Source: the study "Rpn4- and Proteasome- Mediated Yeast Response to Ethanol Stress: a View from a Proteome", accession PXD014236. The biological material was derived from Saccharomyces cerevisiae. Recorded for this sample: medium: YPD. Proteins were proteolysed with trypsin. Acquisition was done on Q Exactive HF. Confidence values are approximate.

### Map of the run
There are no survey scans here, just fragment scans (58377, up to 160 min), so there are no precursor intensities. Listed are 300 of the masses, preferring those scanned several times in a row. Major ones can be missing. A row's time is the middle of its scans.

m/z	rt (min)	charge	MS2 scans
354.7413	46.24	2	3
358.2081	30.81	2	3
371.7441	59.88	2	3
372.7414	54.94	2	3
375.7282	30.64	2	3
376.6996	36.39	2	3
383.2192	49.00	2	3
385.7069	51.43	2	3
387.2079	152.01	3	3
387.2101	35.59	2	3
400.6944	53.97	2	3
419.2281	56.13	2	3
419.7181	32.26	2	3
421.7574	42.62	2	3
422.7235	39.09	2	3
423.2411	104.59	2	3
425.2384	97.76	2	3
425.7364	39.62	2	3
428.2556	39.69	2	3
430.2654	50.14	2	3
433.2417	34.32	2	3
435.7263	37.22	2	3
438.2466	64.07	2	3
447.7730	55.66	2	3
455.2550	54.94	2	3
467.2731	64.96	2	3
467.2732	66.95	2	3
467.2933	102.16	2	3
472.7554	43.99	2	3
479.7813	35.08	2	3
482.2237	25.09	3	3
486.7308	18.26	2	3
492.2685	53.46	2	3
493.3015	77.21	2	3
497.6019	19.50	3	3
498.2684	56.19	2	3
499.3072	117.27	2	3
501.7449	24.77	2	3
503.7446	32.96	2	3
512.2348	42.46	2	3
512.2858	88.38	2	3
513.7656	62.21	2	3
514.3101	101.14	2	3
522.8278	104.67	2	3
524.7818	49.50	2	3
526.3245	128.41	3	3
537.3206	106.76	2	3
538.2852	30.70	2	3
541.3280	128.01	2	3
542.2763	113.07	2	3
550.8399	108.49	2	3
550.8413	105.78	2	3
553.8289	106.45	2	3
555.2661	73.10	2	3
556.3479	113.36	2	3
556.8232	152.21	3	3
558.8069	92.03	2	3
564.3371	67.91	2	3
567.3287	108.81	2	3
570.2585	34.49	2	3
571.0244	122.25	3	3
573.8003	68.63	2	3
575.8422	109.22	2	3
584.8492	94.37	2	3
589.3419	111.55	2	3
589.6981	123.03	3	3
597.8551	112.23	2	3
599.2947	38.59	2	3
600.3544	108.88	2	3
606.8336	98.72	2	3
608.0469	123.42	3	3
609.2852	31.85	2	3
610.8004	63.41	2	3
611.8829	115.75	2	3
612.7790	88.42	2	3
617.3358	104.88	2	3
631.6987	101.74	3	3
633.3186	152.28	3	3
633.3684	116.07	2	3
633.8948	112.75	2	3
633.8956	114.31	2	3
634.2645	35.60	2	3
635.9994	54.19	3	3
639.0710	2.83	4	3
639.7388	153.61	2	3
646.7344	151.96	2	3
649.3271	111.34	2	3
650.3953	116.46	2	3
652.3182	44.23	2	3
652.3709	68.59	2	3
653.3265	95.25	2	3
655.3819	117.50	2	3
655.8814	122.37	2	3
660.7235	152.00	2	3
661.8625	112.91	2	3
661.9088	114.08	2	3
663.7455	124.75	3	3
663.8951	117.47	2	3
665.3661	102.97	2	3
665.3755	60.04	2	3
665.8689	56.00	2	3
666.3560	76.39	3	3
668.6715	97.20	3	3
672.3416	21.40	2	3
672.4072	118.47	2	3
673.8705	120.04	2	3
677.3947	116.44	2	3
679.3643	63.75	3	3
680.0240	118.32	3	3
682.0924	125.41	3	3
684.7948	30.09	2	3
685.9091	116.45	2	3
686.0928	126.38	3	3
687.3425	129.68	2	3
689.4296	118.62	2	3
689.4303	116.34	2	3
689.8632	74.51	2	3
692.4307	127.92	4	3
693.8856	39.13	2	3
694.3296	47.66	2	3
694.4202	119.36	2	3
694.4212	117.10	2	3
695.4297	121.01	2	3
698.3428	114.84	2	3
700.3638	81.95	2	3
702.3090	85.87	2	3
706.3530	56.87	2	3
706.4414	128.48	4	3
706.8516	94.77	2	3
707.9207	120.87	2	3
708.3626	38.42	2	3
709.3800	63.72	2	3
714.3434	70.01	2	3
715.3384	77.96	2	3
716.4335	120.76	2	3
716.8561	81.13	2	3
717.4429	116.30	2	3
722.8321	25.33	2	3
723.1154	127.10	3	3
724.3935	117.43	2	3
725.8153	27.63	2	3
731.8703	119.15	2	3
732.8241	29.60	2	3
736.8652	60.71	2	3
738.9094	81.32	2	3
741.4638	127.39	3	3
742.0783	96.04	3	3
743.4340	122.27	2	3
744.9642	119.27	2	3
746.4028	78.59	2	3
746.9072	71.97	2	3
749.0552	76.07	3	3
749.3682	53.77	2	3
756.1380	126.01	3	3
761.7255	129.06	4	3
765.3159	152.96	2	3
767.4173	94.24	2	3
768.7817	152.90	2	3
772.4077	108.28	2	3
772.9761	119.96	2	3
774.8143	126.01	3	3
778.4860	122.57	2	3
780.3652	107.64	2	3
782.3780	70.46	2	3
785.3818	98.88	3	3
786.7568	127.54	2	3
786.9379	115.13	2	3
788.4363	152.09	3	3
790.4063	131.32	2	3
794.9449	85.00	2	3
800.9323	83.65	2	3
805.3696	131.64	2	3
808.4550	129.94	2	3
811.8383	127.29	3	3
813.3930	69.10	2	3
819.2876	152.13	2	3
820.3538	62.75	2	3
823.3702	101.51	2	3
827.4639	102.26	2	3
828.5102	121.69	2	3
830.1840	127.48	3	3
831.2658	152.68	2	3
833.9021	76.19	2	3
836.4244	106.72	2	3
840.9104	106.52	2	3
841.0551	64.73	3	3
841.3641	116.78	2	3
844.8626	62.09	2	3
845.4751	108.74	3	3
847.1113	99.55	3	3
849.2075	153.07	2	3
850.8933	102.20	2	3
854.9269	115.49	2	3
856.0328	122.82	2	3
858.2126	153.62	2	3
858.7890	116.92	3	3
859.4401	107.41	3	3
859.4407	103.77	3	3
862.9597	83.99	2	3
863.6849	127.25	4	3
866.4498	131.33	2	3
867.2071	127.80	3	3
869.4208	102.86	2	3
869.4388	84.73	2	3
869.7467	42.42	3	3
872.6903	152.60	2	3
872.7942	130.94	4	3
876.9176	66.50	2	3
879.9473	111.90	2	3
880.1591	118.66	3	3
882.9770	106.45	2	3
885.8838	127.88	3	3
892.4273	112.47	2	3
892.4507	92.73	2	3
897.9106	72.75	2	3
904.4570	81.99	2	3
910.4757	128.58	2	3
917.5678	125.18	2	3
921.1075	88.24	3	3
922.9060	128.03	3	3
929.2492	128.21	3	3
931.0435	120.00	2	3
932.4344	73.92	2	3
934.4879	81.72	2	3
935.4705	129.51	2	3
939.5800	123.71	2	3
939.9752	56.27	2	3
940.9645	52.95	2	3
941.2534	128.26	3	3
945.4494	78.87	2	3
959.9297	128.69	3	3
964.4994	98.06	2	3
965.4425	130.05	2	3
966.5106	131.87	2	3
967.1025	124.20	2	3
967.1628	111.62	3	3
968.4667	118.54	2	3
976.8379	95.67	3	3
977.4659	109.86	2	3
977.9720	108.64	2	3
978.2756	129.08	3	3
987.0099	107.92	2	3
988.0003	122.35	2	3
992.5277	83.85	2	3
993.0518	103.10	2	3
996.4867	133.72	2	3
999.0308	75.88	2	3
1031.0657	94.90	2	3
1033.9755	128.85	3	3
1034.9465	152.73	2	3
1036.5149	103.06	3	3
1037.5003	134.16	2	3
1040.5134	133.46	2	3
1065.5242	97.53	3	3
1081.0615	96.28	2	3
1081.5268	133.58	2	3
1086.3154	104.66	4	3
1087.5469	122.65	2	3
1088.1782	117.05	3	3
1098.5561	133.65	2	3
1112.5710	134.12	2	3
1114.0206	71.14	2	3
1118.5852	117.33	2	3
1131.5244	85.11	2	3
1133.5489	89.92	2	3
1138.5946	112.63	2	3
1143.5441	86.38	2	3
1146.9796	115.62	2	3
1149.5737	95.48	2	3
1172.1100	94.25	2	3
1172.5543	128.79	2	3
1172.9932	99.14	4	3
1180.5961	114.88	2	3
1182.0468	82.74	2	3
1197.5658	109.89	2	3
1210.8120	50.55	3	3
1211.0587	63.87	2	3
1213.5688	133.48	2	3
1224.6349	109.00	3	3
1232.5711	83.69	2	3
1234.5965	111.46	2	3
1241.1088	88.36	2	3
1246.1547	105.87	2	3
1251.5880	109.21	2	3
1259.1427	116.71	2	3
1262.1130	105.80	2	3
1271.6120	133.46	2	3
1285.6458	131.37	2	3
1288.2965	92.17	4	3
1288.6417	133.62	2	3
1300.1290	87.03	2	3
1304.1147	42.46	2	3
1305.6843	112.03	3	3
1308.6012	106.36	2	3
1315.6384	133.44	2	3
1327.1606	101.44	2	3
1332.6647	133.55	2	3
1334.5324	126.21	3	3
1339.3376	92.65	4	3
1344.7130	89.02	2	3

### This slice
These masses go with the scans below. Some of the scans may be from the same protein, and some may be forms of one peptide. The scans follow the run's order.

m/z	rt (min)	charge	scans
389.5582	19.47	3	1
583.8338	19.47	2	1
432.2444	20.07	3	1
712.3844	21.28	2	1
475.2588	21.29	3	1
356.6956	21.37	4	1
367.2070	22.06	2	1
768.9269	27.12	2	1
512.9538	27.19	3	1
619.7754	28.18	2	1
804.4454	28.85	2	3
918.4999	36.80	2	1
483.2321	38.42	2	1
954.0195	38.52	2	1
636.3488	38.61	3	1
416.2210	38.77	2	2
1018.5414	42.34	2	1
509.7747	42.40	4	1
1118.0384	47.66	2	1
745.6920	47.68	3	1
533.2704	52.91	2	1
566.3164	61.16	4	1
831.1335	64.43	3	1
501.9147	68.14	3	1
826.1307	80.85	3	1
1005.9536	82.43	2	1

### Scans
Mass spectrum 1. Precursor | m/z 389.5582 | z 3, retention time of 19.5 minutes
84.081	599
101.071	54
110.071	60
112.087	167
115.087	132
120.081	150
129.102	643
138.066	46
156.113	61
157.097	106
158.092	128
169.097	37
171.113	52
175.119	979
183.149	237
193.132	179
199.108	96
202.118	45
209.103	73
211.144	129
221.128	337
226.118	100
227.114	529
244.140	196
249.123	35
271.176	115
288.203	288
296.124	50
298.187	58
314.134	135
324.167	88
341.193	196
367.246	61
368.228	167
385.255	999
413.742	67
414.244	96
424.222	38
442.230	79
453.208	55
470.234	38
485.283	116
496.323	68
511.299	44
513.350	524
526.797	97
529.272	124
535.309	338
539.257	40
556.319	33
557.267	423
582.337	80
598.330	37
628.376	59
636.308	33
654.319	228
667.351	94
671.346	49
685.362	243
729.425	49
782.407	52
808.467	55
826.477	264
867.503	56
Fragment assignments: 175.119 (y1 +R) | 288.203 (y2 +L) | 385.255 (y3 +P) | 193.132 (y3 2+) | 513.350 (y4 +K) | 628.376 (y5 +D) | 729.425 (y6 +T) | 826.477 (y7 +P) | 413.742 (y7 2+) | 535.309 (y9 2+ +SR) | 341.193 (b3 +PSR) | 654.319 (b6 +PTD) | 782.407 (b7 +K) | 158.092 (y1-NH3) | 271.176 (y2-NH3) | 367.246 (y3-H2O) | 368.228 (y3-NH3) | 496.323 (y4-NH3) | 808.467 (y7-H2O) | 526.797 (y9-NH3 2+) | 324.167 (b3-NH3) | 636.308 (b6-H2O) | 157.097 (a2) | 171.113 (PT-CO internal) | 183.149 (PL-CO internal) | 199.108 (PT internal) | 211.144 (PL internal) | 244.140 (SR internal) | 296.124 (PTD-H2O internal) | 314.134 (PTD internal) | 442.230 (PTDK internal) | 470.234 (RPTD internal) | 84.081 (imm(K-NH3)) | 112.087 (imm(R-NH3))
Match: PSRPTDKPLR - confident, 99%
Source protein: Elongation factor 1-alpha (TEF1, P02994)

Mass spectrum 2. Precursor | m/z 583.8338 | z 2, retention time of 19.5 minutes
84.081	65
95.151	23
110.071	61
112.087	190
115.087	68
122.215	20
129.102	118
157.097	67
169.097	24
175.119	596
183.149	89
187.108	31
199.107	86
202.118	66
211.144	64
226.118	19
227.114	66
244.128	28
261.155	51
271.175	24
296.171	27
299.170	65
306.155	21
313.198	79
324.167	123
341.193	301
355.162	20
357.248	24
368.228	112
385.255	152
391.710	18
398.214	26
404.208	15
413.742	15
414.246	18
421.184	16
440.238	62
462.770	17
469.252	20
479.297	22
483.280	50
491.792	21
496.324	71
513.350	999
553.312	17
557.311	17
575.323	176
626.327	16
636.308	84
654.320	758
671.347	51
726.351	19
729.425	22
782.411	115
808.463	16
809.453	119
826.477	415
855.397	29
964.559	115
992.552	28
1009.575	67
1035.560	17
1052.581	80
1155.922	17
The same neutral mass as scan 1, at another charge and at about the same time. Shared peaks include scan 1's b6, b7, y1, y3, y4, y6, y7 and y7 2+.
Fragment assignments: 175.119 (y1 +R) | 385.255 (y3 +PL) | 513.350 (y4 +K) | 729.425 (y6 +TD) | 826.477 (y7 +P) | 413.742 (y7 2+) | 491.792 (y8 2+ +R) | 341.193 (b3 +PSR) | 654.320 (b6 +PTD) | 782.411 (b7 +K) | 391.710 (b7 2+) | 440.238 (b8 2+ +P) | 992.552 (b9 +L) | 271.175 (y2-NH3) | 368.228 (y3-NH3) | 496.324 (y4-NH3) | 808.463 (y7-H2O) | 809.453 (y7-NH3) | 964.559 (y8-H2O) | 483.280 (y8-NH3 2+) | 1052.581 (y9-NH3) | 324.167 (b3-NH3) | 636.308 (b6-H2O) | 157.097 (a2) | 313.198 (a3) | 626.327 (a6) | 575.323 (precursor-NH3 2+) | 183.149 (PL-CO internal) | 199.107 (PT internal) | 211.144 (PL internal) | 244.128 (DK internal) | 84.081 (imm(K-NH3)) | 112.087 (imm(R-NH3))
Match: PSRPTDKPLR - confident, 99%
Source protein: Elongation factor 1-alpha (TEF1, P02994)

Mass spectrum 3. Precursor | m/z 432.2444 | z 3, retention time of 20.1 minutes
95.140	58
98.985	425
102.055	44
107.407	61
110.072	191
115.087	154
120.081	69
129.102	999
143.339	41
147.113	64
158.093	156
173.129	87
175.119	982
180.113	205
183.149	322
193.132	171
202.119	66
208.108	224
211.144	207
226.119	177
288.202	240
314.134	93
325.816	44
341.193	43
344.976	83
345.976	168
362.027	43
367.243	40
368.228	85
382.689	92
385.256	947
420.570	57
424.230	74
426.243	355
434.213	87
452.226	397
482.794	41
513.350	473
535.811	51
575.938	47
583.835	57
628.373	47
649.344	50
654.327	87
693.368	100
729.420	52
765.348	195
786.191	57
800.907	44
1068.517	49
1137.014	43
Compared with scan 2, the neutral mass is about 128.06 Da heavier. Recurring here: that scan's y1, y3, y4 and y6.
Fragment assignments: 175.119 (y1 +R) | 288.202 (y2 +L) | 385.256 (y3 +P) | 193.132 (y3 2+) | 513.350 (y4 +K) | 628.373 (y5 +D) | 729.420 (y6 +T) | 583.835 (y10 2+) | 226.119 (b2 +QP) | 158.093 (y1-NH3) | 367.243 (y3-H2O) | 368.228 (y3-NH3) | 208.108 (b2-H2O) | 452.226 (b4-NH3) | 649.344 (b6-H2O) | 765.348 (b7-NH3) | 382.689 (b7-H2O 2+) | 426.243 (precursor-H2O 3+) | 183.149 (PL-CO internal) | 211.144 (PL internal) | 314.134 (PTD internal) | 341.193 (PSR internal)
Match: QPSRPTDKPLR - confident, 99%
Source protein: Elongation factor 1-alpha (TEF1, P02994)

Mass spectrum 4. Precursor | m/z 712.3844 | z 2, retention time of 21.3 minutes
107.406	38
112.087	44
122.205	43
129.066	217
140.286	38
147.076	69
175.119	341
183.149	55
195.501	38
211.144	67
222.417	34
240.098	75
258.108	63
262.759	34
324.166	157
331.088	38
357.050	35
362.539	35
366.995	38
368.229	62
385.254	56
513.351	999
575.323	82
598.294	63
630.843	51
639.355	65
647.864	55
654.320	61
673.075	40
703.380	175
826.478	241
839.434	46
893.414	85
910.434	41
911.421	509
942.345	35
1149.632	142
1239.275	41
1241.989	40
Against scan 3, this peptide measures about 129.04 Da heavier. The peaks in common include scan 3's y1, y3 and y4.
Fragment assignments: 175.119 (y1 +R) | 385.254 (y3 +PL) | 513.351 (y4 +K) | 826.478 (y7 +PTD) | 647.864 (y11 2+) | 258.108 (b2 +EQ) | 598.294 (b5 +PSR) | 911.421 (b8 +PTD) | 368.229 (y3-NH3) | 1149.632 (y10-NH3) | 575.323 (y10-NH3 2+) | 639.355 (y11-NH3 2+) | 240.098 (b2-H2O) | 893.414 (b8-H2O) | 703.380 (precursor-H2O 2+) | 183.149 (PL-CO internal) | 211.144 (PL internal) | 654.320 (PSRPTD internal) | 112.087 (imm(R-NH3))
Match: EQPSRPTDKPLR - confident, 99%
Source protein: Elongation factor 1-alpha (TEF1, P02994)

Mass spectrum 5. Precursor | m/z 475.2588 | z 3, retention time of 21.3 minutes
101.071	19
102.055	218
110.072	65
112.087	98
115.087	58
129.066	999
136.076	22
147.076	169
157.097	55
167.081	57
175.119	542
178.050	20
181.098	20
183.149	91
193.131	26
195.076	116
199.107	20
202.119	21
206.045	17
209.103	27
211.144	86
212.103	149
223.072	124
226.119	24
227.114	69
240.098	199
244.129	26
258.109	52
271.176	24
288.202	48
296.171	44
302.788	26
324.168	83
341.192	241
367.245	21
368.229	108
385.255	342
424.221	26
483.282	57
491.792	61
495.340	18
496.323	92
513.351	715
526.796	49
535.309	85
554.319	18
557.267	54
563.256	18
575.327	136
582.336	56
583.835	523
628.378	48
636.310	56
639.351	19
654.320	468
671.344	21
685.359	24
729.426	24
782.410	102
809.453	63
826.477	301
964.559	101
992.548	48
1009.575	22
Same neutral mass as scan 4, in a different charge state and at about the same time. Recurring here: scan 4's b2, y1, y3, y4 and y7.
Fragment assignments: 175.119 (y1 +R) | 288.202 (y2 +L) | 385.255 (y3 +P) | 193.131 (y3 2+) | 513.351 (y4 +K) | 628.378 (y5 +D) | 729.426 (y6 +T) | 826.477 (y7 +P) | 491.792 (y8 2+ +R) | 535.309 (y9 2+ +S) | 583.835 (y10 2+ +P) | 258.109 (b2 +EQ) | 271.176 (y2-NH3) | 367.245 (y3-H2O) | 368.229 (y3-NH3) | 495.340 (y4-H2O) | 496.323 (y4-NH3) | 809.453 (y7-NH3) | 483.282 (y8-NH3 2+) | 526.796 (y9-NH3 2+) | 575.327 (y10-NH3 2+) | 639.351 (y11-NH3 2+) | 240.098 (b2-H2O) | 102.055 (a1) | 181.098 (PT-H2O internal) | 183.149 (PL-CO internal) | 199.107 (PT internal) | 211.144 (PL internal) | 226.119 (QP internal) | 244.129 (DK internal) | 341.192 (PSR internal) | 654.320 (PSRPTD internal) | 101.071 (imm(Q)) | 112.087 (imm(R-NH3))
Match: EQPSRPTDKPLR - confident, 99%
Source protein: Elongation factor 1-alpha (TEF1, P02994)

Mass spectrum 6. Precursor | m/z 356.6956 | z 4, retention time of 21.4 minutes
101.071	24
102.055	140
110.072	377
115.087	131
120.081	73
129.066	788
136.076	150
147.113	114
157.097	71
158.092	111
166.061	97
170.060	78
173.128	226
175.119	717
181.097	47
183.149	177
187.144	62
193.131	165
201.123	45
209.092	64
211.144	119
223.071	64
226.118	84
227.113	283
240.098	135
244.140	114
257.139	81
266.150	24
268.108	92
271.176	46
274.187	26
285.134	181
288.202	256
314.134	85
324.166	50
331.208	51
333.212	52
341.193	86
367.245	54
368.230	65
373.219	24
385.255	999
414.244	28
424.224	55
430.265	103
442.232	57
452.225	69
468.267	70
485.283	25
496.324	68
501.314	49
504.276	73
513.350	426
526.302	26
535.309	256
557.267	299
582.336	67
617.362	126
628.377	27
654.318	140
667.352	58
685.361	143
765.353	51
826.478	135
The same neutral mass as scan 4, in a different charge state and at about the same time. Shared peaks include that scan's y1, y3, y4 and y7.
Fragment assignments: 175.119 (y1 +R) | 288.202 (y2 +L) | 385.255 (y3 +P) | 193.131 (y3 2+) | 513.350 (y4 +K) | 628.377 (y5 +D) | 826.478 (y7 +PT) | 535.309 (y9 2+ +SR) | 158.092 (y1-NH3) | 271.176 (y2-NH3) | 367.245 (y3-H2O) | 368.230 (y3-NH3) | 496.324 (y4-NH3) | 526.302 (y9-H2O 2+) | 240.098 (b2-H2O) | 102.055 (a1) | 314.134 (PTD internal) | 341.193 (PSR internal) | 442.232 (PTDK internal) | 654.318 (PSRPTD internal) | 101.071 (imm(Q))
Match: EQPSRPTDKPLR - confident, 99%
Source protein: Elongation factor 1-alpha (TEF1, P02994)

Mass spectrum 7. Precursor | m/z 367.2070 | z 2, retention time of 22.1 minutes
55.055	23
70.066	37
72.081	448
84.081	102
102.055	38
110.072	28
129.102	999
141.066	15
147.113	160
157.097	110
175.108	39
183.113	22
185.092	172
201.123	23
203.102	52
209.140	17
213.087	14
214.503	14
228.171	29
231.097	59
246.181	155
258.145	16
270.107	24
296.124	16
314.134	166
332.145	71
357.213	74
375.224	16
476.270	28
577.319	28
Fragment assignments: 147.113 (y1 +K) | 246.181 (y2 +V) | 375.224 (y3 +E) | 476.270 (y4 +T) | 577.319 (y5 +T) | 157.097 (b2 +GV) | 258.145 (b3 +T) | 228.171 (y2-H2O) | 357.213 (y3-H2O) | 129.102 (a2) | 175.108 (TT-CO internal) | 183.113 (VT-H2O internal) | 185.092 (TT-H2O internal) | 201.123 (VT internal) | 203.102 (TT internal) | 213.087 (TE-H2O internal) | 231.097 (TE internal) | 314.134 (TTE-H2O internal) | 332.145 (TTE internal) | 72.081 (imm(V)) | 84.081 (imm(K-NH3)) | 102.055 (imm(E))
Match: GVTTEVK - confident, 99%
Source protein: Elongation factor 1-alpha (TEF1, P02994)

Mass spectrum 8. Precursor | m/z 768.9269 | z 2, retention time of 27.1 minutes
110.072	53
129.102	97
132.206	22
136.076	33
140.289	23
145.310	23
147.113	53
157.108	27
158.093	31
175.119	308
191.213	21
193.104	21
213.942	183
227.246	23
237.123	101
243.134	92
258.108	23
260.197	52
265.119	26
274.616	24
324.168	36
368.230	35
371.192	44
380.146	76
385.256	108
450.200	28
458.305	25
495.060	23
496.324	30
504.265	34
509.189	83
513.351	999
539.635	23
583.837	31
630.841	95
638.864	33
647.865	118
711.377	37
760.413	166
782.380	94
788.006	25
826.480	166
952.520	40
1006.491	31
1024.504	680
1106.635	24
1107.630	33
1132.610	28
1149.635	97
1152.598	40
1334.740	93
Against scan 5, this peptide measures about 113.08 Da heavier. Shared peaks include scan 5's y1, y3, y4, y7 and y10 2+. Shifted by that mass: scan 5's b2 to 371.192 (b3 here).
Fragment assignments: 175.119 (y1 +R) | 385.256 (y3 +PL) | 513.351 (y4 +K) | 826.480 (y7 +PTD) | 583.837 (y10 2+ +PSR) | 647.865 (y11 2+ +Q) | 243.134 (b2 +IE) | 371.192 (b3 +Q) | 711.377 (b6 +PSR) | 1024.504 (b9 +PTD) | 1152.598 (b10 +K) | 157.108 (y1-H2O) | 158.093 (y1-NH3) | 368.230 (y3-NH3) | 496.324 (y4-NH3) | 1149.635 (y10-NH3) | 638.864 (y11-H2O 2+) | 1006.491 (b9-H2O) | 760.413 (precursor-NH3 2+) | 258.108 (EQ internal)
Match: IEQPSRPTDKPLR - confident, 99%
Source protein: Elongation factor 1-alpha (TEF1, P02994)

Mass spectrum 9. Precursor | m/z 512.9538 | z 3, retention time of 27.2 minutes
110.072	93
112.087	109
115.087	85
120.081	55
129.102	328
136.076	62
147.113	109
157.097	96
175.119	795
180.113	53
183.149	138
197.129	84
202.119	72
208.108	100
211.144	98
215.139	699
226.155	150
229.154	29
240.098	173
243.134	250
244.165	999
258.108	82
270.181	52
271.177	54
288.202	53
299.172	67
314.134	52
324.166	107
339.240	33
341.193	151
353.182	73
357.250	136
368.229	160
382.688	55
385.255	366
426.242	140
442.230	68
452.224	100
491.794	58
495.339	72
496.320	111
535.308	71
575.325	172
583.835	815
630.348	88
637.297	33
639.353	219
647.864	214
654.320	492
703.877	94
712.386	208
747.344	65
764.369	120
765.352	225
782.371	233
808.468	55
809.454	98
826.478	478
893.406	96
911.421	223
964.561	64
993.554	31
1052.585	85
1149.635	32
Same neutral mass as scan 8, in a different charge state and at about the same time. The peaks in common include scan 8's b2, y1, y3, y7, y10 2+ and y11 2+.
Fragment assignments: 175.119 (y1 +R) | 288.202 (y2 +L) | 385.255 (y3 +P) | 826.478 (y7) | 491.794 (y8 2+ +R) | 535.308 (y9 2+ +S) | 583.835 (y10 2+ +P) | 647.864 (y11 2+ +Q) | 712.386 (y12 2+ +E) | 243.134 (b2 +IE) | 271.177 (y2-NH3) | 368.229 (y3-NH3) | 495.339 (y4-H2O) | 496.320 (y4-NH3) | 808.468 (y7-H2O) | 809.454 (y7-NH3) | 964.561 (y8-H2O) | 1052.585 (y9-NH3) | 1149.635 (y10-NH3) | 575.325 (y10-NH3 2+) | 639.353 (y11-NH3 2+) | 703.877 (y12-NH3 2+) | 353.182 (b3-H2O) | 215.139 (a2) | 183.149 (PL-CO internal) | 211.144 (PL internal) | 226.155 (KP internal) | 240.098 (EQ-H2O internal) | 258.108 (EQ internal) | 314.134 (PTD internal) | 339.240 (KPL internal) | 341.193 (PSR internal) | 442.230 (PTDK internal) | 654.320 (PSRPTD internal) | 112.087 (imm(R-NH3))
Match: IEQPSRPTDKPLR - confident, 99%
Source protein: Elongation factor 1-alpha (TEF1, P02994)

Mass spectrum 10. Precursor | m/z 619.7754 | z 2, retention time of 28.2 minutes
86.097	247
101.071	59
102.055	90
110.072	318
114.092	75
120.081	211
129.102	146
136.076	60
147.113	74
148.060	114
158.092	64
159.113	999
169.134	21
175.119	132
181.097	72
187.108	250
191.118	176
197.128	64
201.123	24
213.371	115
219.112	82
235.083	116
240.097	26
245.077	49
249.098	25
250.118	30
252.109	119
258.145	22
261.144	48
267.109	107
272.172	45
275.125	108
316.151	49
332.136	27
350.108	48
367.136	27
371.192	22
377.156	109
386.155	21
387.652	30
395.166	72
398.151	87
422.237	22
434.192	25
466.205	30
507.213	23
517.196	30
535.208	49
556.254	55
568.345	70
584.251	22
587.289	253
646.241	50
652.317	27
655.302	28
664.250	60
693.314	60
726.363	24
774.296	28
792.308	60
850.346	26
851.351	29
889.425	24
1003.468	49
Fragment assignments: 148.060 (y1 +E) | 261.144 (y2 +L) | 655.302 (y5 +HEQ) | 187.108 (b2 +SV) | 316.151 (b3 +E) | 584.251 (b5 +MH) | 850.346 (b7 +HE) | 371.192 (y3-H2O) | 159.113 (a2) | 556.254 (a5) | 377.156 (HEQ-H2O internal) | 395.166 (HEQ internal) | 398.151 (EMH internal) | 535.208 (EMHH internal) | 86.097 (imm(L/I)) | 101.071 (imm(Q)) | 102.055 (imm(E)) | 110.072 (imm(H)) | 851.351 (b7 isotope)
Match: SVEMHHEQLE - likely, 65%
Source protein: Elongation factor 1-alpha (TEF1, P02994), if the peptide is right

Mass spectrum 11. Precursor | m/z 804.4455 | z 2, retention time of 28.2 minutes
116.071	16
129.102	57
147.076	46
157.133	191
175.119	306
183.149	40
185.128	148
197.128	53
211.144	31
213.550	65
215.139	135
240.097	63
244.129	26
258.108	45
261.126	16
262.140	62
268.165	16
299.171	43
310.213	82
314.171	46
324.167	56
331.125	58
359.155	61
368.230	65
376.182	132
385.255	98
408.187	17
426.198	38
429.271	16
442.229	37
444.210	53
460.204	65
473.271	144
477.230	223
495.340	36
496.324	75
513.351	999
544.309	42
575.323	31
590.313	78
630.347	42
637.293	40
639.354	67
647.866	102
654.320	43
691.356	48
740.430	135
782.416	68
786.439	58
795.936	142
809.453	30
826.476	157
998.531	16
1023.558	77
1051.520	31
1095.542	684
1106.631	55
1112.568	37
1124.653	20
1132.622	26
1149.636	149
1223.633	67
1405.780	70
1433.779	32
Against scan 9, the neutral mass is about 71.04 Da heavier. The peaks in common include that scan's y1, y3, y7 and y11 2+. Moved by the same mass: scan 9's b2 to 314.171 (b3 here).
Fragment assignments: 175.119 (y1 +R) | 385.255 (y3 +PL) | 513.351 (y4 +K) | 826.476 (y7 +PTD) | 647.866 (y11 2+) | 185.128 (b2 +AI) | 314.171 (b3 +E) | 442.229 (b4 +Q) | 782.416 (b7 +PSR) | 1095.542 (b10 +PTD) | 1223.633 (b11 +K) | 1433.779 (b13 +PL) | 368.230 (y3-NH3) | 495.340 (y4-H2O) | 496.324 (y4-NH3) | 809.453 (y7-NH3) | 1149.636 (y10-NH3) | 575.323 (y10-NH3 2+) | 639.354 (y11-NH3 2+) | 157.133 (a2) | 1405.780 (a13) | 795.936 (precursor-NH3 2+) | 183.149 (PL-CO internal) | 211.144 (PL internal) | 240.097 (EQ-H2O internal) | 244.129 (DK internal) | 258.108 (EQ internal) | 654.320 (PSRPTD internal)
Match: AIEQPSRPTDKPLR - confident, 99%
Source protein: Elongation factor 1-alpha (TEF1, P02994)

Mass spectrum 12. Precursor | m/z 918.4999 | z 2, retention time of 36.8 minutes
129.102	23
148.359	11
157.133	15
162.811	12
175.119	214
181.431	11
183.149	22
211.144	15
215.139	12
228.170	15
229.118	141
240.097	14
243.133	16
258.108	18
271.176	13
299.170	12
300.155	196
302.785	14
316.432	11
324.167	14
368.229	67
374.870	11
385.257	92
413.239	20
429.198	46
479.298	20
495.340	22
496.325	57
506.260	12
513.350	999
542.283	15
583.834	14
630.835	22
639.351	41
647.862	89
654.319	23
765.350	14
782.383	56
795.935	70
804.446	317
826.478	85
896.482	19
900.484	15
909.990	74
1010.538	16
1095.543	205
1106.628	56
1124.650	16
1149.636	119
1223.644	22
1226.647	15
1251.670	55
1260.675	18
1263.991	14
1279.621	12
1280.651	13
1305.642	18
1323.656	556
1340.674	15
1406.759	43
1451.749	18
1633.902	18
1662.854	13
Relative to scan 11, the neutral mass is about 228.11 Da heavier. The peaks in common include scan 11's y1, y3, y4, y7 and y11 2+. Moved by the same mass: scan 11's b2 to 413.239 (b4 here), b3 to 542.283 (b5 here), b10 to 1323.656 (b12 here), b11 to 1451.749 (b13 here).
Fragment assignments: 175.119 (y1 +R) | 385.257 (y3 +PL) | 513.350 (y4 +K) | 826.478 (y7 +PTD) | 583.834 (y10 2+ +PSR) | 647.862 (y11 2+ +Q) | 804.446 (y14 2+ +AIE) | 229.118 (b2 +ID) | 300.155 (b3 +A) | 413.239 (b4 +I) | 542.283 (b5 +E) | 1323.656 (b12) | 1451.749 (b13 +K) | 271.176 (y2-NH3) | 368.229 (y3-NH3) | 495.340 (y4-H2O) | 496.325 (y4-NH3) | 1149.636 (y10-NH3) | 639.351 (y11-NH3 2+) | 795.935 (y14-NH3 2+) | 1305.642 (b12-H2O) | 909.990 (precursor-NH3 2+) | 183.149 (PL-CO internal) | 211.144 (PL internal) | 215.139 (IE-CO internal) | 240.097 (EQ-H2O internal) | 243.133 (IE internal) | 258.108 (EQ internal) | 429.198 (DAIE internal) | 654.319 (PSRPTD internal)
Match: IDAIEQPSRPTDKPLR - confident, 99%
Source protein: Elongation factor 1-alpha (TEF1, P02994)

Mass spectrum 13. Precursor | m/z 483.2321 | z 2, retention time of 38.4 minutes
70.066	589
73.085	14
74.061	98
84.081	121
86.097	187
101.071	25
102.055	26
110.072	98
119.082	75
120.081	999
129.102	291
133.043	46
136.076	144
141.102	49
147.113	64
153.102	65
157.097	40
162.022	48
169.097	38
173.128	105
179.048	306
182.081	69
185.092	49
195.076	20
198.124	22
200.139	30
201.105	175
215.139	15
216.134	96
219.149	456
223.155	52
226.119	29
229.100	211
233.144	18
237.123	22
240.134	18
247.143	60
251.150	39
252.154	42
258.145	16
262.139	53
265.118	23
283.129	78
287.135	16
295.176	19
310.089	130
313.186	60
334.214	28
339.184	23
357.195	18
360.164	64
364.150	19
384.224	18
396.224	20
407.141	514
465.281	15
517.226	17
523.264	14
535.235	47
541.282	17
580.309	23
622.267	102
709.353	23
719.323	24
Fragment assignments: 179.048 (y1 +C(+57.02)) | 310.089 (y2 +M) | 407.141 (y3 +P) | 535.235 (y4 +K) | 622.267 (y5 +S) | 719.323 (y6 +P) | 360.164 (y6 2+) | 247.143 (b2 +FV) | 517.226 (y4-H2O) | 219.149 (a2) | 157.097 (PS-CO internal) | 185.092 (PS internal) | 198.124 (SK-H2O internal) | 201.105 (PM-CO internal) | 216.134 (SK internal) | 229.100 (PM internal) | 295.176 (PSK-H2O internal) | 313.186 (PSK internal) | 357.195 (KPM internal) | 541.282 (PSKPM internal) | 70.066 (imm(P)) | 84.081 (imm(K-NH3)) | 120.081 (imm(F)) | 133.043 (imm(C(cam)))
Match: FVPSKPMC(+57.02) - confident, 99%
Source protein: Elongation factor 1-alpha (TEF1, P02994)

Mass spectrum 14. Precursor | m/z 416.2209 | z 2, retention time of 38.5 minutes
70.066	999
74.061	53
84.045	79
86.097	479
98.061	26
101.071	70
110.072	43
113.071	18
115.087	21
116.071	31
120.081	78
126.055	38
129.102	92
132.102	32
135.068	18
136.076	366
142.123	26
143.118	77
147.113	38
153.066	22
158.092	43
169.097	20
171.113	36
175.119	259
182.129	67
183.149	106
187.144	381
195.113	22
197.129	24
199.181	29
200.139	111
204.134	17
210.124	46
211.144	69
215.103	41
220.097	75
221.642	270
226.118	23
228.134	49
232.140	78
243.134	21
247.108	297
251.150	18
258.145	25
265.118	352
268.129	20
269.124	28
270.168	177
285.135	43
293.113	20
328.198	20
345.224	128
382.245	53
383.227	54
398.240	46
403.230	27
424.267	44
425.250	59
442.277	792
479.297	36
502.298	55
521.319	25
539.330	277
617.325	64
Fragment assignments: 175.119 (y1 +R) | 232.140 (y2 +G) | 345.224 (y3 +L) | 442.277 (y4 +P) | 221.642 (y4 2+) | 539.330 (y5 +P) | 270.168 (y5 2+) | 293.113 (b2 +EY) | 158.092 (y1-NH3) | 328.198 (y3-NH3) | 424.267 (y4-H2O) | 425.250 (y4-NH3) | 265.118 (a2) | 143.118 (LG-CO internal) | 171.113 (LG internal) | 183.149 (PL-CO internal) | 195.113 (PP internal) | 211.144 (PL internal) | 70.066 (imm(P)) | 84.045 (imm(E-H2O)) | 86.097 (imm(L/I)) | 136.076 (imm(Y))
Match: EYPPLGR - confident, 98%
Source protein: Elongation factor 1-alpha (TEF1, P02994)

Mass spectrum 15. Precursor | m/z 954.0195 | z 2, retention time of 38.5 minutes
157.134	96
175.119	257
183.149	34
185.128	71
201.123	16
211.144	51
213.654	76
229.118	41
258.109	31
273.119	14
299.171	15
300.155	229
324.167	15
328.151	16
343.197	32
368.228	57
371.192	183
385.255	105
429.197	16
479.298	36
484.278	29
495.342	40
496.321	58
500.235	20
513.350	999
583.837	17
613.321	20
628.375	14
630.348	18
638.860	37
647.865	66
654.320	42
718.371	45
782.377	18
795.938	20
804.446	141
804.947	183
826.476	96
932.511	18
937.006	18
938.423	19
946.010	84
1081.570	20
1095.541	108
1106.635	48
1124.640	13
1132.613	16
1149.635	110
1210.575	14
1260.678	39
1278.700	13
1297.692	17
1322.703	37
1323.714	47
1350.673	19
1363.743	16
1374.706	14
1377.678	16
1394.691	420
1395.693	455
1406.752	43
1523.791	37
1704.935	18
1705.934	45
Relative to scan 12, the neutral mass is about 71.04 Da heavier. Shared peaks include that scan's y1, y3, y4, y7, y10 2+, y11 2+ and y14 2+. Moved by the same mass: that scan's b2 to 300.155 (b3 here), b3 to 371.192 (b4 here), b4 to 484.278 (b5 here), b5 to 613.321 (b6 here), b12 to 1394.691 (b13 here).
Fragment assignments: 175.119 (y1 +R) | 385.255 (y3 +PL) | 513.350 (y4 +K) | 628.375 (y5 +D) | 826.476 (y7 +PT) | 583.837 (y10 2+ +PSR) | 647.865 (y11 2+ +Q) | 804.446 (y14 2+ +AIE) | 185.128 (b2 +AI) | 300.155 (b3 +D) | 371.192 (b4 +A) | 484.278 (b5 +I) | 613.321 (b6 +E) | 1081.570 (b10) | 1394.691 (b13 +PTD) | 368.228 (y3-NH3) | 495.342 (y4-H2O) | 496.321 (y4-NH3) | 1149.635 (y10-NH3) | 638.860 (y11-H2O 2+) | 795.938 (y14-NH3 2+) | 157.134 (a2) | 343.197 (a4) | 183.149 (PL-CO internal) | 201.123 (ID-CO internal) | 211.144 (PL internal) | 229.118 (ID internal) | 258.109 (EQ internal) | 429.197 (DAIE internal) | 654.320 (PSRPTD internal) | 804.947 (y14 2+ isotope) | 1395.693 (b13 isotope)
Match: AIDAIEQPSRPTDKPLR - confident, 99%
Source protein: Elongation factor 1-alpha (TEF1, P02994)

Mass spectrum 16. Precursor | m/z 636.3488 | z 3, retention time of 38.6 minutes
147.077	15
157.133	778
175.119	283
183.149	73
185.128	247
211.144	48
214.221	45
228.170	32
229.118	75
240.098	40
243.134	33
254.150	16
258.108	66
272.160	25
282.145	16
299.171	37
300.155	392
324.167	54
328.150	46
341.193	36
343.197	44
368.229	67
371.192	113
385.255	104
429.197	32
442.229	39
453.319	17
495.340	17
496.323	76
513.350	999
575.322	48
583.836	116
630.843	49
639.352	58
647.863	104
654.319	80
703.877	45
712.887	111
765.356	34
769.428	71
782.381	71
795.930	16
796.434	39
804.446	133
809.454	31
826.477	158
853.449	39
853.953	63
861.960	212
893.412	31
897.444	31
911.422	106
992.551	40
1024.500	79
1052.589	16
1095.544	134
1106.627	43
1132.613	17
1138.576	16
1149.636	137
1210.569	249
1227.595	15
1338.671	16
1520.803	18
The same neutral mass as scan 15, at another charge and at about the same time. Shared peaks include scan 15's b4, y1, y3, y4, y7, y10 2+, y11 2+ and y14 2+.
Fragment assignments: 175.119 (y1 +R) | 385.255 (y3 +PL) | 513.350 (y4 +K) | 826.477 (y7 +PTD) | 583.836 (y10 2+ +PSR) | 647.863 (y11 2+ +Q) | 804.446 (y14 2+ +AIE) | 861.960 (y15 2+ +D) | 185.128 (b2 +AI) | 300.155 (b3 +D) | 371.192 (b4 +A) | 368.229 (y3-NH3) | 495.340 (y4-H2O) | 496.323 (y4-NH3) | 809.454 (y7-NH3) | 1052.589 (y9-NH3) | 1149.636 (y10-NH3) | 575.322 (y10-NH3 2+) | 639.352 (y11-NH3 2+) | 703.877 (y12-NH3 2+) | 795.930 (y14-NH3 2+) | 853.449 (y15-NH3 2+) | 282.145 (b3-H2O) | 157.133 (a2) | 272.160 (a3) | 343.197 (a4) | 183.149 (PL-CO internal) | 211.144 (PL internal) | 229.118 (ID internal) | 240.098 (EQ-H2O internal) | 243.134 (IE internal) | 258.108 (EQ internal) | 341.193 (PSR internal) | 429.197 (DAIE internal) | 442.229 (AIEQ internal) | 654.319 (PSRPTD internal) | 853.953 (y15-NH3 2+ isotope)
Match: AIDAIEQPSRPTDKPLR - confident, 99%
Source protein: Elongation factor 1-alpha (TEF1, P02994)

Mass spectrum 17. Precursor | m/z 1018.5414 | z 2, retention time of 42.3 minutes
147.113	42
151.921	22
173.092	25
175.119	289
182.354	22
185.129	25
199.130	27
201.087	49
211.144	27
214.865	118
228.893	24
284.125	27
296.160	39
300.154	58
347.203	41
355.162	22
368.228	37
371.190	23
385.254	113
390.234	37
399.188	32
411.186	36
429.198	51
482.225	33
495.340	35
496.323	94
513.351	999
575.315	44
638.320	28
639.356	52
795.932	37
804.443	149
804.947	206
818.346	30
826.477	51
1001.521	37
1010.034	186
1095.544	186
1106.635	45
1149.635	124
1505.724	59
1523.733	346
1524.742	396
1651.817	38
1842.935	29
Against scan 16, this peptide measures about 129.04 Da heavier. Shared peaks include that scan's y1, y3, y4, y7 and y14 2+. Moved by the same mass: that scan's b3 to 429.198 (b4 here).
Fragment assignments: 175.119 (y1 +R) | 385.254 (y3 +PL) | 513.351 (y4 +K) | 826.477 (y7 +PTD) | 804.443 (y14 2+) | 201.087 (b2 +EA) | 429.198 (b4 +ID) | 1523.733 (b14) | 1651.817 (b15 +K) | 368.228 (y3-NH3) | 495.340 (y4-H2O) | 496.323 (y4-NH3) | 1149.635 (y10-NH3) | 639.356 (y11-NH3 2+) | 795.932 (y14-NH3 2+) | 296.160 (b3-H2O) | 411.186 (b4-H2O) | 482.225 (b5-H2O) | 1505.724 (b14-H2O) | 173.092 (a2) | 1010.034 (precursor-NH3 2+) | 185.129 (AI internal) | 211.144 (PL internal) | 300.154 (AID internal) | 355.162 (EQP internal) | 371.190 (IEQ internal) | 804.947 (y14 2+ isotope) | 1524.742 (b14 isotope)
Match: EAIDAIEQPSRPTDKPLR - probable, 90%
Source protein: Elongation factor 1-alpha (TEF1, P02994)

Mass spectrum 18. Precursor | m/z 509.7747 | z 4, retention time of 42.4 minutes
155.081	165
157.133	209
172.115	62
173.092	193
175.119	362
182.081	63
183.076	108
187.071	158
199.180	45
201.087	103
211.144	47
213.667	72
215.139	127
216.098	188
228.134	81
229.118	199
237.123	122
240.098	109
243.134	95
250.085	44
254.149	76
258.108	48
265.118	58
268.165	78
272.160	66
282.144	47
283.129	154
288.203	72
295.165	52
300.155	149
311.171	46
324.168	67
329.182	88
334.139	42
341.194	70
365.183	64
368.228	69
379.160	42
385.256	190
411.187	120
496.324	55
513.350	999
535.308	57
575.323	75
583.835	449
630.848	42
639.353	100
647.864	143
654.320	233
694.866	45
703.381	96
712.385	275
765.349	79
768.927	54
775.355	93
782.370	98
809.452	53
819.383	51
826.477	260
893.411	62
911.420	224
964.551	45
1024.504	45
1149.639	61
Same neutral mass as scan 17, at another charge and at about the same time. Recurring here: scan 17's b2, y1, y3, y4 and y7.
Fragment assignments: 175.119 (y1 +R) | 288.203 (y2 +L) | 385.256 (y3 +P) | 513.350 (y4 +K) | 826.477 (y7 +PTD) | 535.308 (y9 2+ +SR) | 583.835 (y10 2+ +P) | 647.864 (y11 2+ +Q) | 712.385 (y12 2+ +E) | 768.927 (y13 2+ +I) | 201.087 (b2 +EA) | 368.228 (y3-NH3) | 496.324 (y4-NH3) | 809.452 (y7-NH3) | 1149.639 (y10-NH3) | 575.323 (y10-NH3 2+) | 639.353 (y11-NH3 2+) | 703.381 (y12-H2O 2+) | 183.076 (b2-H2O) | 411.187 (b4-H2O) | 173.092 (a2) | 187.071 (DA internal) | 211.144 (PL internal) | 215.139 (IE-CO internal) | 229.118 (ID internal) | 240.098 (EQ-H2O internal) | 243.134 (IE internal) | 258.108 (EQ internal) | 300.155 (AID internal) | 341.194 (PSR internal) | 654.320 (PSRPTD internal)
Match: EAIDAIEQPSRPTDKPLR - confident, 99%
Source protein: Elongation factor 1-alpha (TEF1, P02994)

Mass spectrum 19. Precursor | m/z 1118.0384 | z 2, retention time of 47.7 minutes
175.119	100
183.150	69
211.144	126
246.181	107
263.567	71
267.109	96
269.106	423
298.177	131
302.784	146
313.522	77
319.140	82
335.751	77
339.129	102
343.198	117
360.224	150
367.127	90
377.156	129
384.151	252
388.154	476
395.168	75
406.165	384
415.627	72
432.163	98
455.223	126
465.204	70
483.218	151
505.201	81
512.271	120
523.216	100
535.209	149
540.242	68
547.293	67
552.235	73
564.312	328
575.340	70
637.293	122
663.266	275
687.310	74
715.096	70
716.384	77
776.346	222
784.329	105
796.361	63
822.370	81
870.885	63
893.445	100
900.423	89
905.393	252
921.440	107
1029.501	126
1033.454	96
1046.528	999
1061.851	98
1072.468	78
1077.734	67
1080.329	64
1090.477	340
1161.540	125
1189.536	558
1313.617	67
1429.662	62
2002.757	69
Fragment assignments: 246.181 (y2 +VK) | 360.224 (y3 +N) | 564.312 (y5 +GF) | 1046.528 (y10) | 269.106 (b2 +MH) | 406.165 (b3 +H) | 535.209 (b4 +E) | 663.266 (b5 +Q) | 776.346 (b6 +L) | 905.393 (b7 +E) | 1033.454 (b8 +Q) | 1090.477 (b9 +G) | 1189.536 (b10 +V) | 343.198 (y3-NH3) | 547.293 (y5-NH3) | 1029.501 (y10-NH3) | 388.154 (b3-H2O) | 1072.468 (b9-H2O) | 1161.540 (a10) | 267.109 (HE internal) | 319.140 (GFN internal) | 377.156 (HEQ-H2O internal) | 384.151 (PGDN internal) | 395.168 (HEQ internal) | 483.218 (PGDNV internal) | 540.242 (PGDNVG internal)
Match: MHHEQLEQGVPGDNVGFNVK - confident, 99%
Source protein: Elongation factor 1-alpha (TEF1, P02994)

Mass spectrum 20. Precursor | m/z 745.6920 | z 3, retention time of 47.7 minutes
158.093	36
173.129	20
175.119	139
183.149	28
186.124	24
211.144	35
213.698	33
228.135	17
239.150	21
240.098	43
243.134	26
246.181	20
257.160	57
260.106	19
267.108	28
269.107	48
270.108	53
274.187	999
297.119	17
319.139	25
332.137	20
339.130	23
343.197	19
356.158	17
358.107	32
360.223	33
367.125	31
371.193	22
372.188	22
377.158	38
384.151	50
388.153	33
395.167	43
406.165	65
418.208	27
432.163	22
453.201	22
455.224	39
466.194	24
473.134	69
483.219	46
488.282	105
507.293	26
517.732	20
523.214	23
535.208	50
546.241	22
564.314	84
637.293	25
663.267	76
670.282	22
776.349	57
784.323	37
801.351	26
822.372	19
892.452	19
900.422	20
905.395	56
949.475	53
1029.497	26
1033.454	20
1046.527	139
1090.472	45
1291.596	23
Same neutral mass as scan 19, in a different charge state and at about the same time. Recurring here: that scan's b6, b7, b8, b9, y2, y3, y5 and y10.
Fragment assignments: 246.181 (y2 +VK) | 360.223 (y3 +N) | 507.293 (y4 +F) | 564.314 (y5 +G) | 892.452 (y8 +DNV) | 949.475 (y9 +G) | 1046.527 (y10 +P) | 269.107 (b2 +MH) | 406.165 (b3 +H) | 535.208 (b4 +E) | 663.267 (b5 +Q) | 332.137 (b5 2+) | 776.349 (b6 +L) | 905.395 (b7 +E) | 453.201 (b7 2+) | 1033.454 (b8 +Q) | 1090.472 (b9 +G) | 343.197 (y3-NH3) | 1029.497 (y10-NH3) | 388.153 (b3-H2O) | 270.108 (PGD internal) | 319.139 (GFN internal) | 371.193 (EQL internal) | 377.158 (HEQ-H2O internal) | 384.151 (PGDN internal) | 395.167 (HEQ internal) | 418.208 (NVGF internal) | 483.219 (PGDNV internal)
Match: MHHEQLEQGVPGDNVGFNVK - confident, 99%
Source protein: Elongation factor 1-alpha (TEF1, P02994)

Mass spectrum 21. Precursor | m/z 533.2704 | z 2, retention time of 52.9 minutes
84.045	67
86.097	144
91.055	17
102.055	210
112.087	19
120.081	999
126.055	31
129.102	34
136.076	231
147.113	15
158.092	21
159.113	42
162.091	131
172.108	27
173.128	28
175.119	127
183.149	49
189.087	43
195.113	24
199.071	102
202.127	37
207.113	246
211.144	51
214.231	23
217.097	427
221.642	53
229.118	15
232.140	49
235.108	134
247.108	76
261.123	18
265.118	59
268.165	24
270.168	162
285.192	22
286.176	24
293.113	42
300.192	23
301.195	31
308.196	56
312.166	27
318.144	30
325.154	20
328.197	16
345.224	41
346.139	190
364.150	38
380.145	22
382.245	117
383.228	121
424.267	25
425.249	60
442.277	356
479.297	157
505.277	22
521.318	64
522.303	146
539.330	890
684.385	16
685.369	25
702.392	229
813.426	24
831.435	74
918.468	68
Relative to scan 14, this peptide measures about 234.10 Da heavier. Shared peaks include scan 14's y1, y2, y3, y4, y4 2+, y5 and y5 2+.
Fragment assignments: 175.119 (y1 +R) | 232.140 (y2 +G) | 345.224 (y3 +L) | 442.277 (y4 +P) | 221.642 (y4 2+) | 539.330 (y5 +P) | 270.168 (y5 2+) | 702.392 (y6 +Y) | 831.435 (y7 +E) | 918.468 (y8 +S) | 235.108 (b2 +FS) | 364.150 (b3 +E) | 158.092 (y1-NH3) | 328.197 (y3-NH3) | 424.267 (y4-H2O) | 425.249 (y4-NH3) | 522.303 (y5-NH3) | 685.369 (y6-NH3) | 813.426 (y7-H2O) | 217.097 (b2-H2O) | 346.139 (b3-H2O) | 207.113 (a2) | 183.149 (PL-CO internal) | 195.113 (PP internal) | 211.144 (PL internal) | 261.123 (YP internal) | 265.118 (EY-CO internal) | 268.165 (PLG internal) | 293.113 (EY internal) | 308.196 (PPL internal) | 380.145 (SEY internal) | 84.045 (imm(E-H2O)) | 86.097 (imm(L/I)) | 102.055 (imm(E)) | 112.087 (imm(R-NH3)) | 120.081 (imm(F)) | 136.076 (imm(Y))
Match: FSEYPPLGR - confident, 99%
Source protein: Elongation factor 1-alpha (TEF1, P02994)

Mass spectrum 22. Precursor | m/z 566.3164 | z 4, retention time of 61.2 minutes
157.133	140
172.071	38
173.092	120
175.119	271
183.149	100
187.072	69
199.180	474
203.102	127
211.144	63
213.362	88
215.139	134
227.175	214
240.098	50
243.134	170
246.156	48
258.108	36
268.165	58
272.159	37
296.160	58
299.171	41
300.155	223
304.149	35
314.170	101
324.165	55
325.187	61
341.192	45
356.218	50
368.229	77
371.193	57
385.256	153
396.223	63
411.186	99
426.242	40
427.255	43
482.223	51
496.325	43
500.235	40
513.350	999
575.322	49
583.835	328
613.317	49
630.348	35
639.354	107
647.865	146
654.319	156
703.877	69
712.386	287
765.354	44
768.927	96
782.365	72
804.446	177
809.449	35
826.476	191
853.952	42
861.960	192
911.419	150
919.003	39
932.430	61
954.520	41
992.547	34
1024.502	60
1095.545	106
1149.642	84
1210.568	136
Against scan 18, the neutral mass is about 226.17 Da heavier. Recurring here: scan 18's y1, y3, y4, y7, y10 2+, y11 2+, y12 2+ and y13 2+. Shifted by that mass: scan 18's b2 to 427.255 (b4 here).
Fragment assignments: 175.119 (y1 +R) | 385.256 (y3 +PL) | 513.350 (y4 +K) | 826.476 (y7 +PTD) | 583.835 (y10 2+ +PSR) | 647.865 (y11 2+ +Q) | 712.386 (y12 2+ +E) | 768.927 (y13 2+ +I) | 804.446 (y14 2+ +A) | 861.960 (y15 2+ +D) | 227.175 (b2 +LL) | 356.218 (b3 +E) | 427.255 (b4 +A) | 368.229 (y3-NH3) | 496.325 (y4-NH3) | 809.449 (y7-NH3) | 1149.642 (y10-NH3) | 575.322 (y10-NH3 2+) | 639.354 (y11-NH3 2+) | 703.877 (y12-NH3 2+) | 199.180 (a2) | 183.149 (PL-CO internal) | 187.072 (DA internal) | 211.144 (PL internal) | 215.139 (LE-CO internal) | 240.098 (EQ-H2O internal) | 243.134 (LE internal) | 258.108 (EQ internal) | 296.160 (LEA-H2O internal) | 300.155 (AID internal) | 314.170 (LEA internal) | 341.192 (PSR internal) | 371.193 (IEQ internal) | 654.319 (PSRPTD internal)
Match: LLEAIDAIEQPSRPTDKPLR - confident, 99%
Source protein: Elongation factor 1-alpha (TEF1, P02994)

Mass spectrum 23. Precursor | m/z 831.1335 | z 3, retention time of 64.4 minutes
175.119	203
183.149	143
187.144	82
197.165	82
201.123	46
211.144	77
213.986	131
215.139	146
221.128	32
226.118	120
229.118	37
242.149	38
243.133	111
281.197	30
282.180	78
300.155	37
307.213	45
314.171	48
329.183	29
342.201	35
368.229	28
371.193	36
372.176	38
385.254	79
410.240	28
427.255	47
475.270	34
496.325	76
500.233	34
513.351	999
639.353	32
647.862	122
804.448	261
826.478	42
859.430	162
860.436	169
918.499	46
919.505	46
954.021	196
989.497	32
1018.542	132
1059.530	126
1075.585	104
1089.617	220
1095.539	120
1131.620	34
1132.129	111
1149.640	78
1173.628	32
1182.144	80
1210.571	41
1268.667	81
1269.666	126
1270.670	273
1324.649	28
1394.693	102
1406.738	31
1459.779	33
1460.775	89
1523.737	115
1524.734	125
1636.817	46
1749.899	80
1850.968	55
Compared with scan 22, this peptide measures about 229.14 Da heavier. Shared peaks include scan 22's y1, y3, y4, y7, y11 2+ and y14 2+.
Fragment assignments: 175.119 (y1 +R) | 385.254 (y3 +PL) | 513.351 (y4 +K) | 826.478 (y7 +PTD) | 647.862 (y11 2+) | 804.448 (y14 2+ +AIE) | 918.499 (y16 2+ +ID) | 954.021 (y17 2+ +A) | 1018.542 (y18 2+ +E) | 1131.620 (y20 2+ +LL) | 1182.144 (y21 2+ +T) | 368.229 (y3-NH3) | 496.325 (y4-NH3) | 1149.640 (y10-NH3) | 639.353 (y11-NH3 2+) | 1406.738 (y12-NH3) | 1173.628 (y21-NH3 2+) | 300.155 (AID internal) | 314.171 (LEA internal) | 371.193 (IEQ internal) | 427.255 (LLEA internal)
Match: KTLLEAIDAIEQPSRPTDKPLR - confident, 99%
Source protein: Elongation factor 1-alpha (TEF1, P02994)

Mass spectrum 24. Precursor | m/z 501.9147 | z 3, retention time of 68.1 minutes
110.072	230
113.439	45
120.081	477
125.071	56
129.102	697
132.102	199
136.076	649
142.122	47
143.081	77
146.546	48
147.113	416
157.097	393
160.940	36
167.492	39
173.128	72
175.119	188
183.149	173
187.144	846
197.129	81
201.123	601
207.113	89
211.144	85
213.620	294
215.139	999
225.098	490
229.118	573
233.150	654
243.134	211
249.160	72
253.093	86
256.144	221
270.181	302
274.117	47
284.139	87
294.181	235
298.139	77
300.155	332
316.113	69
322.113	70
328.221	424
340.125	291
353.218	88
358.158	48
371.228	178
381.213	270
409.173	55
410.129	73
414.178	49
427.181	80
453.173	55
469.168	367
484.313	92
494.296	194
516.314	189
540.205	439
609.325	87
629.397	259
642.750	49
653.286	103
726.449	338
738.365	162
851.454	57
Fragment assignments: 147.113 (y1 +K) | 294.181 (y2 +F) | 381.213 (y3 +S) | 494.296 (y4 +L) | 609.325 (y5 +D) | 738.365 (y6 +E) | 851.454 (y7 +I) | 225.098 (b2 +SH) | 340.125 (b3 +D) | 469.168 (b4 +E) | 540.205 (b5 +A) | 653.286 (b6 +L) | 129.102 (y1-H2O) | 322.113 (b3-H2O) | 316.113 (DEA internal) | 358.158 (IED internal) | 453.173 (HDEA internal) | 110.072 (imm(H)) | 120.081 (imm(F))
Match: SHDEALIEDLSFK - confident, 99%
Source protein: t-SNARE affecting a late Golgi compartment protein 2 (TLG2, Q08144)

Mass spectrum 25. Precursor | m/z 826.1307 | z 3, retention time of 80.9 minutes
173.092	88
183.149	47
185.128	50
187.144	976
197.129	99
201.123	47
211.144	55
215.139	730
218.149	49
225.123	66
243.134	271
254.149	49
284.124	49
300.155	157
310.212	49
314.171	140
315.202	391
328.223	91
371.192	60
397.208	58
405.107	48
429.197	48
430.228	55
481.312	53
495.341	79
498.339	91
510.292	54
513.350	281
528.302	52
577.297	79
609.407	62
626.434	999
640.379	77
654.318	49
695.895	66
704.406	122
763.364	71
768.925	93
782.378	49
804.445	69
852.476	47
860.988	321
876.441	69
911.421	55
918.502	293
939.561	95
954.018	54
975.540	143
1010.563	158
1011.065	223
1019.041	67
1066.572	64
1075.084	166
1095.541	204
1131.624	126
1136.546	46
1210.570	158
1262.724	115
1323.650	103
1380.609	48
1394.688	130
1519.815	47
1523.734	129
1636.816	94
Fragment assignments: 498.339 (y4) | 626.434 (y5 +K) | 939.561 (y8 +PTD) | 640.379 (y11 2+ +PSR) | 704.406 (y12 2+ +Q) | 768.925 (y13 2+ +E) | 860.988 (y15 2+ +AI) | 918.502 (y16 2+ +D) | 1010.563 (y18 2+ +AI) | 1075.084 (y19 2+ +E) | 1131.624 (y20 2+ +L) | 215.139 (b2 +TL) | 328.223 (b3 +L) | 528.302 (b5 +EA) | 481.312 (y4-NH3) | 609.407 (y5-NH3) | 1262.724 (y11-NH3) | 695.895 (y12-NH3 2+) | 852.476 (y15-NH3 2+) | 1066.572 (y19-NH3 2+) | 197.129 (b2-H2O) | 310.212 (b3-H2O) | 510.292 (b5-H2O) | 1519.815 (b14-H2O) | 187.144 (a2) | 183.149 (PL-CO internal) | 185.128 (AI internal) | 211.144 (PL internal) | 225.123 (LE-H2O internal) | 243.134 (LE internal) | 300.155 (AID internal) | 314.171 (LEA internal) | 371.192 (IEQ internal) | 429.197 (EAID internal) | 495.341 (KPLR internal) | 654.318 (PSRPTD internal) | 1011.065 (y18 2+ isotope)
Match: TLLEAIDAIEQPSRPTDKPLRL - confident, 99%
Source protein: Elongation factor 1-alpha (TEF1, P02994)

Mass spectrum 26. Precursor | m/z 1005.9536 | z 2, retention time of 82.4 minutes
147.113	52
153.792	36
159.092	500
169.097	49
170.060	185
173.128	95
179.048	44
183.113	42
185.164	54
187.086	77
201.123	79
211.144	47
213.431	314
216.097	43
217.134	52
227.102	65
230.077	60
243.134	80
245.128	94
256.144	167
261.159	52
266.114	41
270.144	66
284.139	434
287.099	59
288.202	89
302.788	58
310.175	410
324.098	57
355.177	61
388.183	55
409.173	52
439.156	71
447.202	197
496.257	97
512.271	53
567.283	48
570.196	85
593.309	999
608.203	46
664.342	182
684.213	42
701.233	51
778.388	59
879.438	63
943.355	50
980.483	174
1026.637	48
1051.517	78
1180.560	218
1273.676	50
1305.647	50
Fragment assignments: 147.113 (y1 +K) | 310.175 (y2 +Y) | 496.257 (y3 +W) | 593.309 (y4 +P) | 664.342 (y5 +A) | 778.388 (y6 +N) | 879.438 (y7 +T) | 980.483 (y8 +T) | 1051.517 (y9 +A) | 1180.560 (y10 +E) | 570.196 (b5-NH3) | 701.233 (b6-NH3) | 943.355 (b8-NH3) | 169.097 (AP internal) | 216.097 (TN internal) | 230.077 (DN internal) | 243.134 (IE internal) | 256.144 (PW-CO internal) | 284.139 (PW internal) | 287.099 (NGD internal) | 355.177 (APW internal) | 388.183 (ATTN internal) | 447.202 (PWY internal) | 159.092 (imm(W))
Match: WNGDNMIEATTNAPWYK - confident, 99%
Source protein: Elongation factor 1-alpha (TEF1, P02994)

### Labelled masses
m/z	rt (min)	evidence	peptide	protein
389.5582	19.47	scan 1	PSRPTDKPLR	TEF1
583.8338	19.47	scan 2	PSRPTDKPLR	TEF1
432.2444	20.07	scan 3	QPSRPTDKPLR	TEF1
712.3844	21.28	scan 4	EQPSRPTDKPLR	TEF1
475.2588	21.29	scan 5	EQPSRPTDKPLR	TEF1
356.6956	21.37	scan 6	EQPSRPTDKPLR	TEF1
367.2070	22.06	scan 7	GVTTEVK	TEF1
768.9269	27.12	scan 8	IEQPSRPTDKPLR	TEF1
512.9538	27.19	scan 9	IEQPSRPTDKPLR	TEF1
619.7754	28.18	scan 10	SVEMHHEQLE (uncertain)	TEF1, if the peptide is right
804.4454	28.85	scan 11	AIEQPSRPTDKPLR	TEF1
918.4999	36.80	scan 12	IDAIEQPSRPTDKPLR	TEF1
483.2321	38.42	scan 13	FVPSKPMC(+57.02)	TEF1
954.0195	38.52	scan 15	AIDAIEQPSRPTDKPLR	TEF1
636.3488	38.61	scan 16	AIDAIEQPSRPTDKPLR	TEF1
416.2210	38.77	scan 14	EYPPLGR	TEF1
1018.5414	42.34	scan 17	EAIDAIEQPSRPTDKPLR	TEF1
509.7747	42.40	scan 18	EAIDAIEQPSRPTDKPLR	TEF1
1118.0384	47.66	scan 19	MHHEQLEQGVPGDNVGFNVK	TEF1
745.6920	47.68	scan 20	MHHEQLEQGVPGDNVGFNVK	TEF1
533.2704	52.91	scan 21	FSEYPPLGR	TEF1
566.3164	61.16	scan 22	LLEAIDAIEQPSRPTDKPLR	TEF1
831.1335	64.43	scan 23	KTLLEAIDAIEQPSRPTDKPLR	TEF1
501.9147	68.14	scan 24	SHDEALIEDLSFK	TLG2
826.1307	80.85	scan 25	TLLEAIDAIEQPSRPTDKPLRL	TEF1
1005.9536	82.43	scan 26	WNGDNMIEATTNAPWYK	TEF1

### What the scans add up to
- Scans 1, 2, 3, 4, 5, 6, 7, 8, 9, 11, 12, 13, 14, 15, 16, 17, 18, 19, 20, 21, 22, 23, 25 and 26: 17 peptides of Elongation factor 1-alpha (TEF1, P02994). These scans cover residues 194-210, 224-246, 282-288, 292-311, 402-409 and 413-421 of its 458 residues. Scan 10 may belong here too.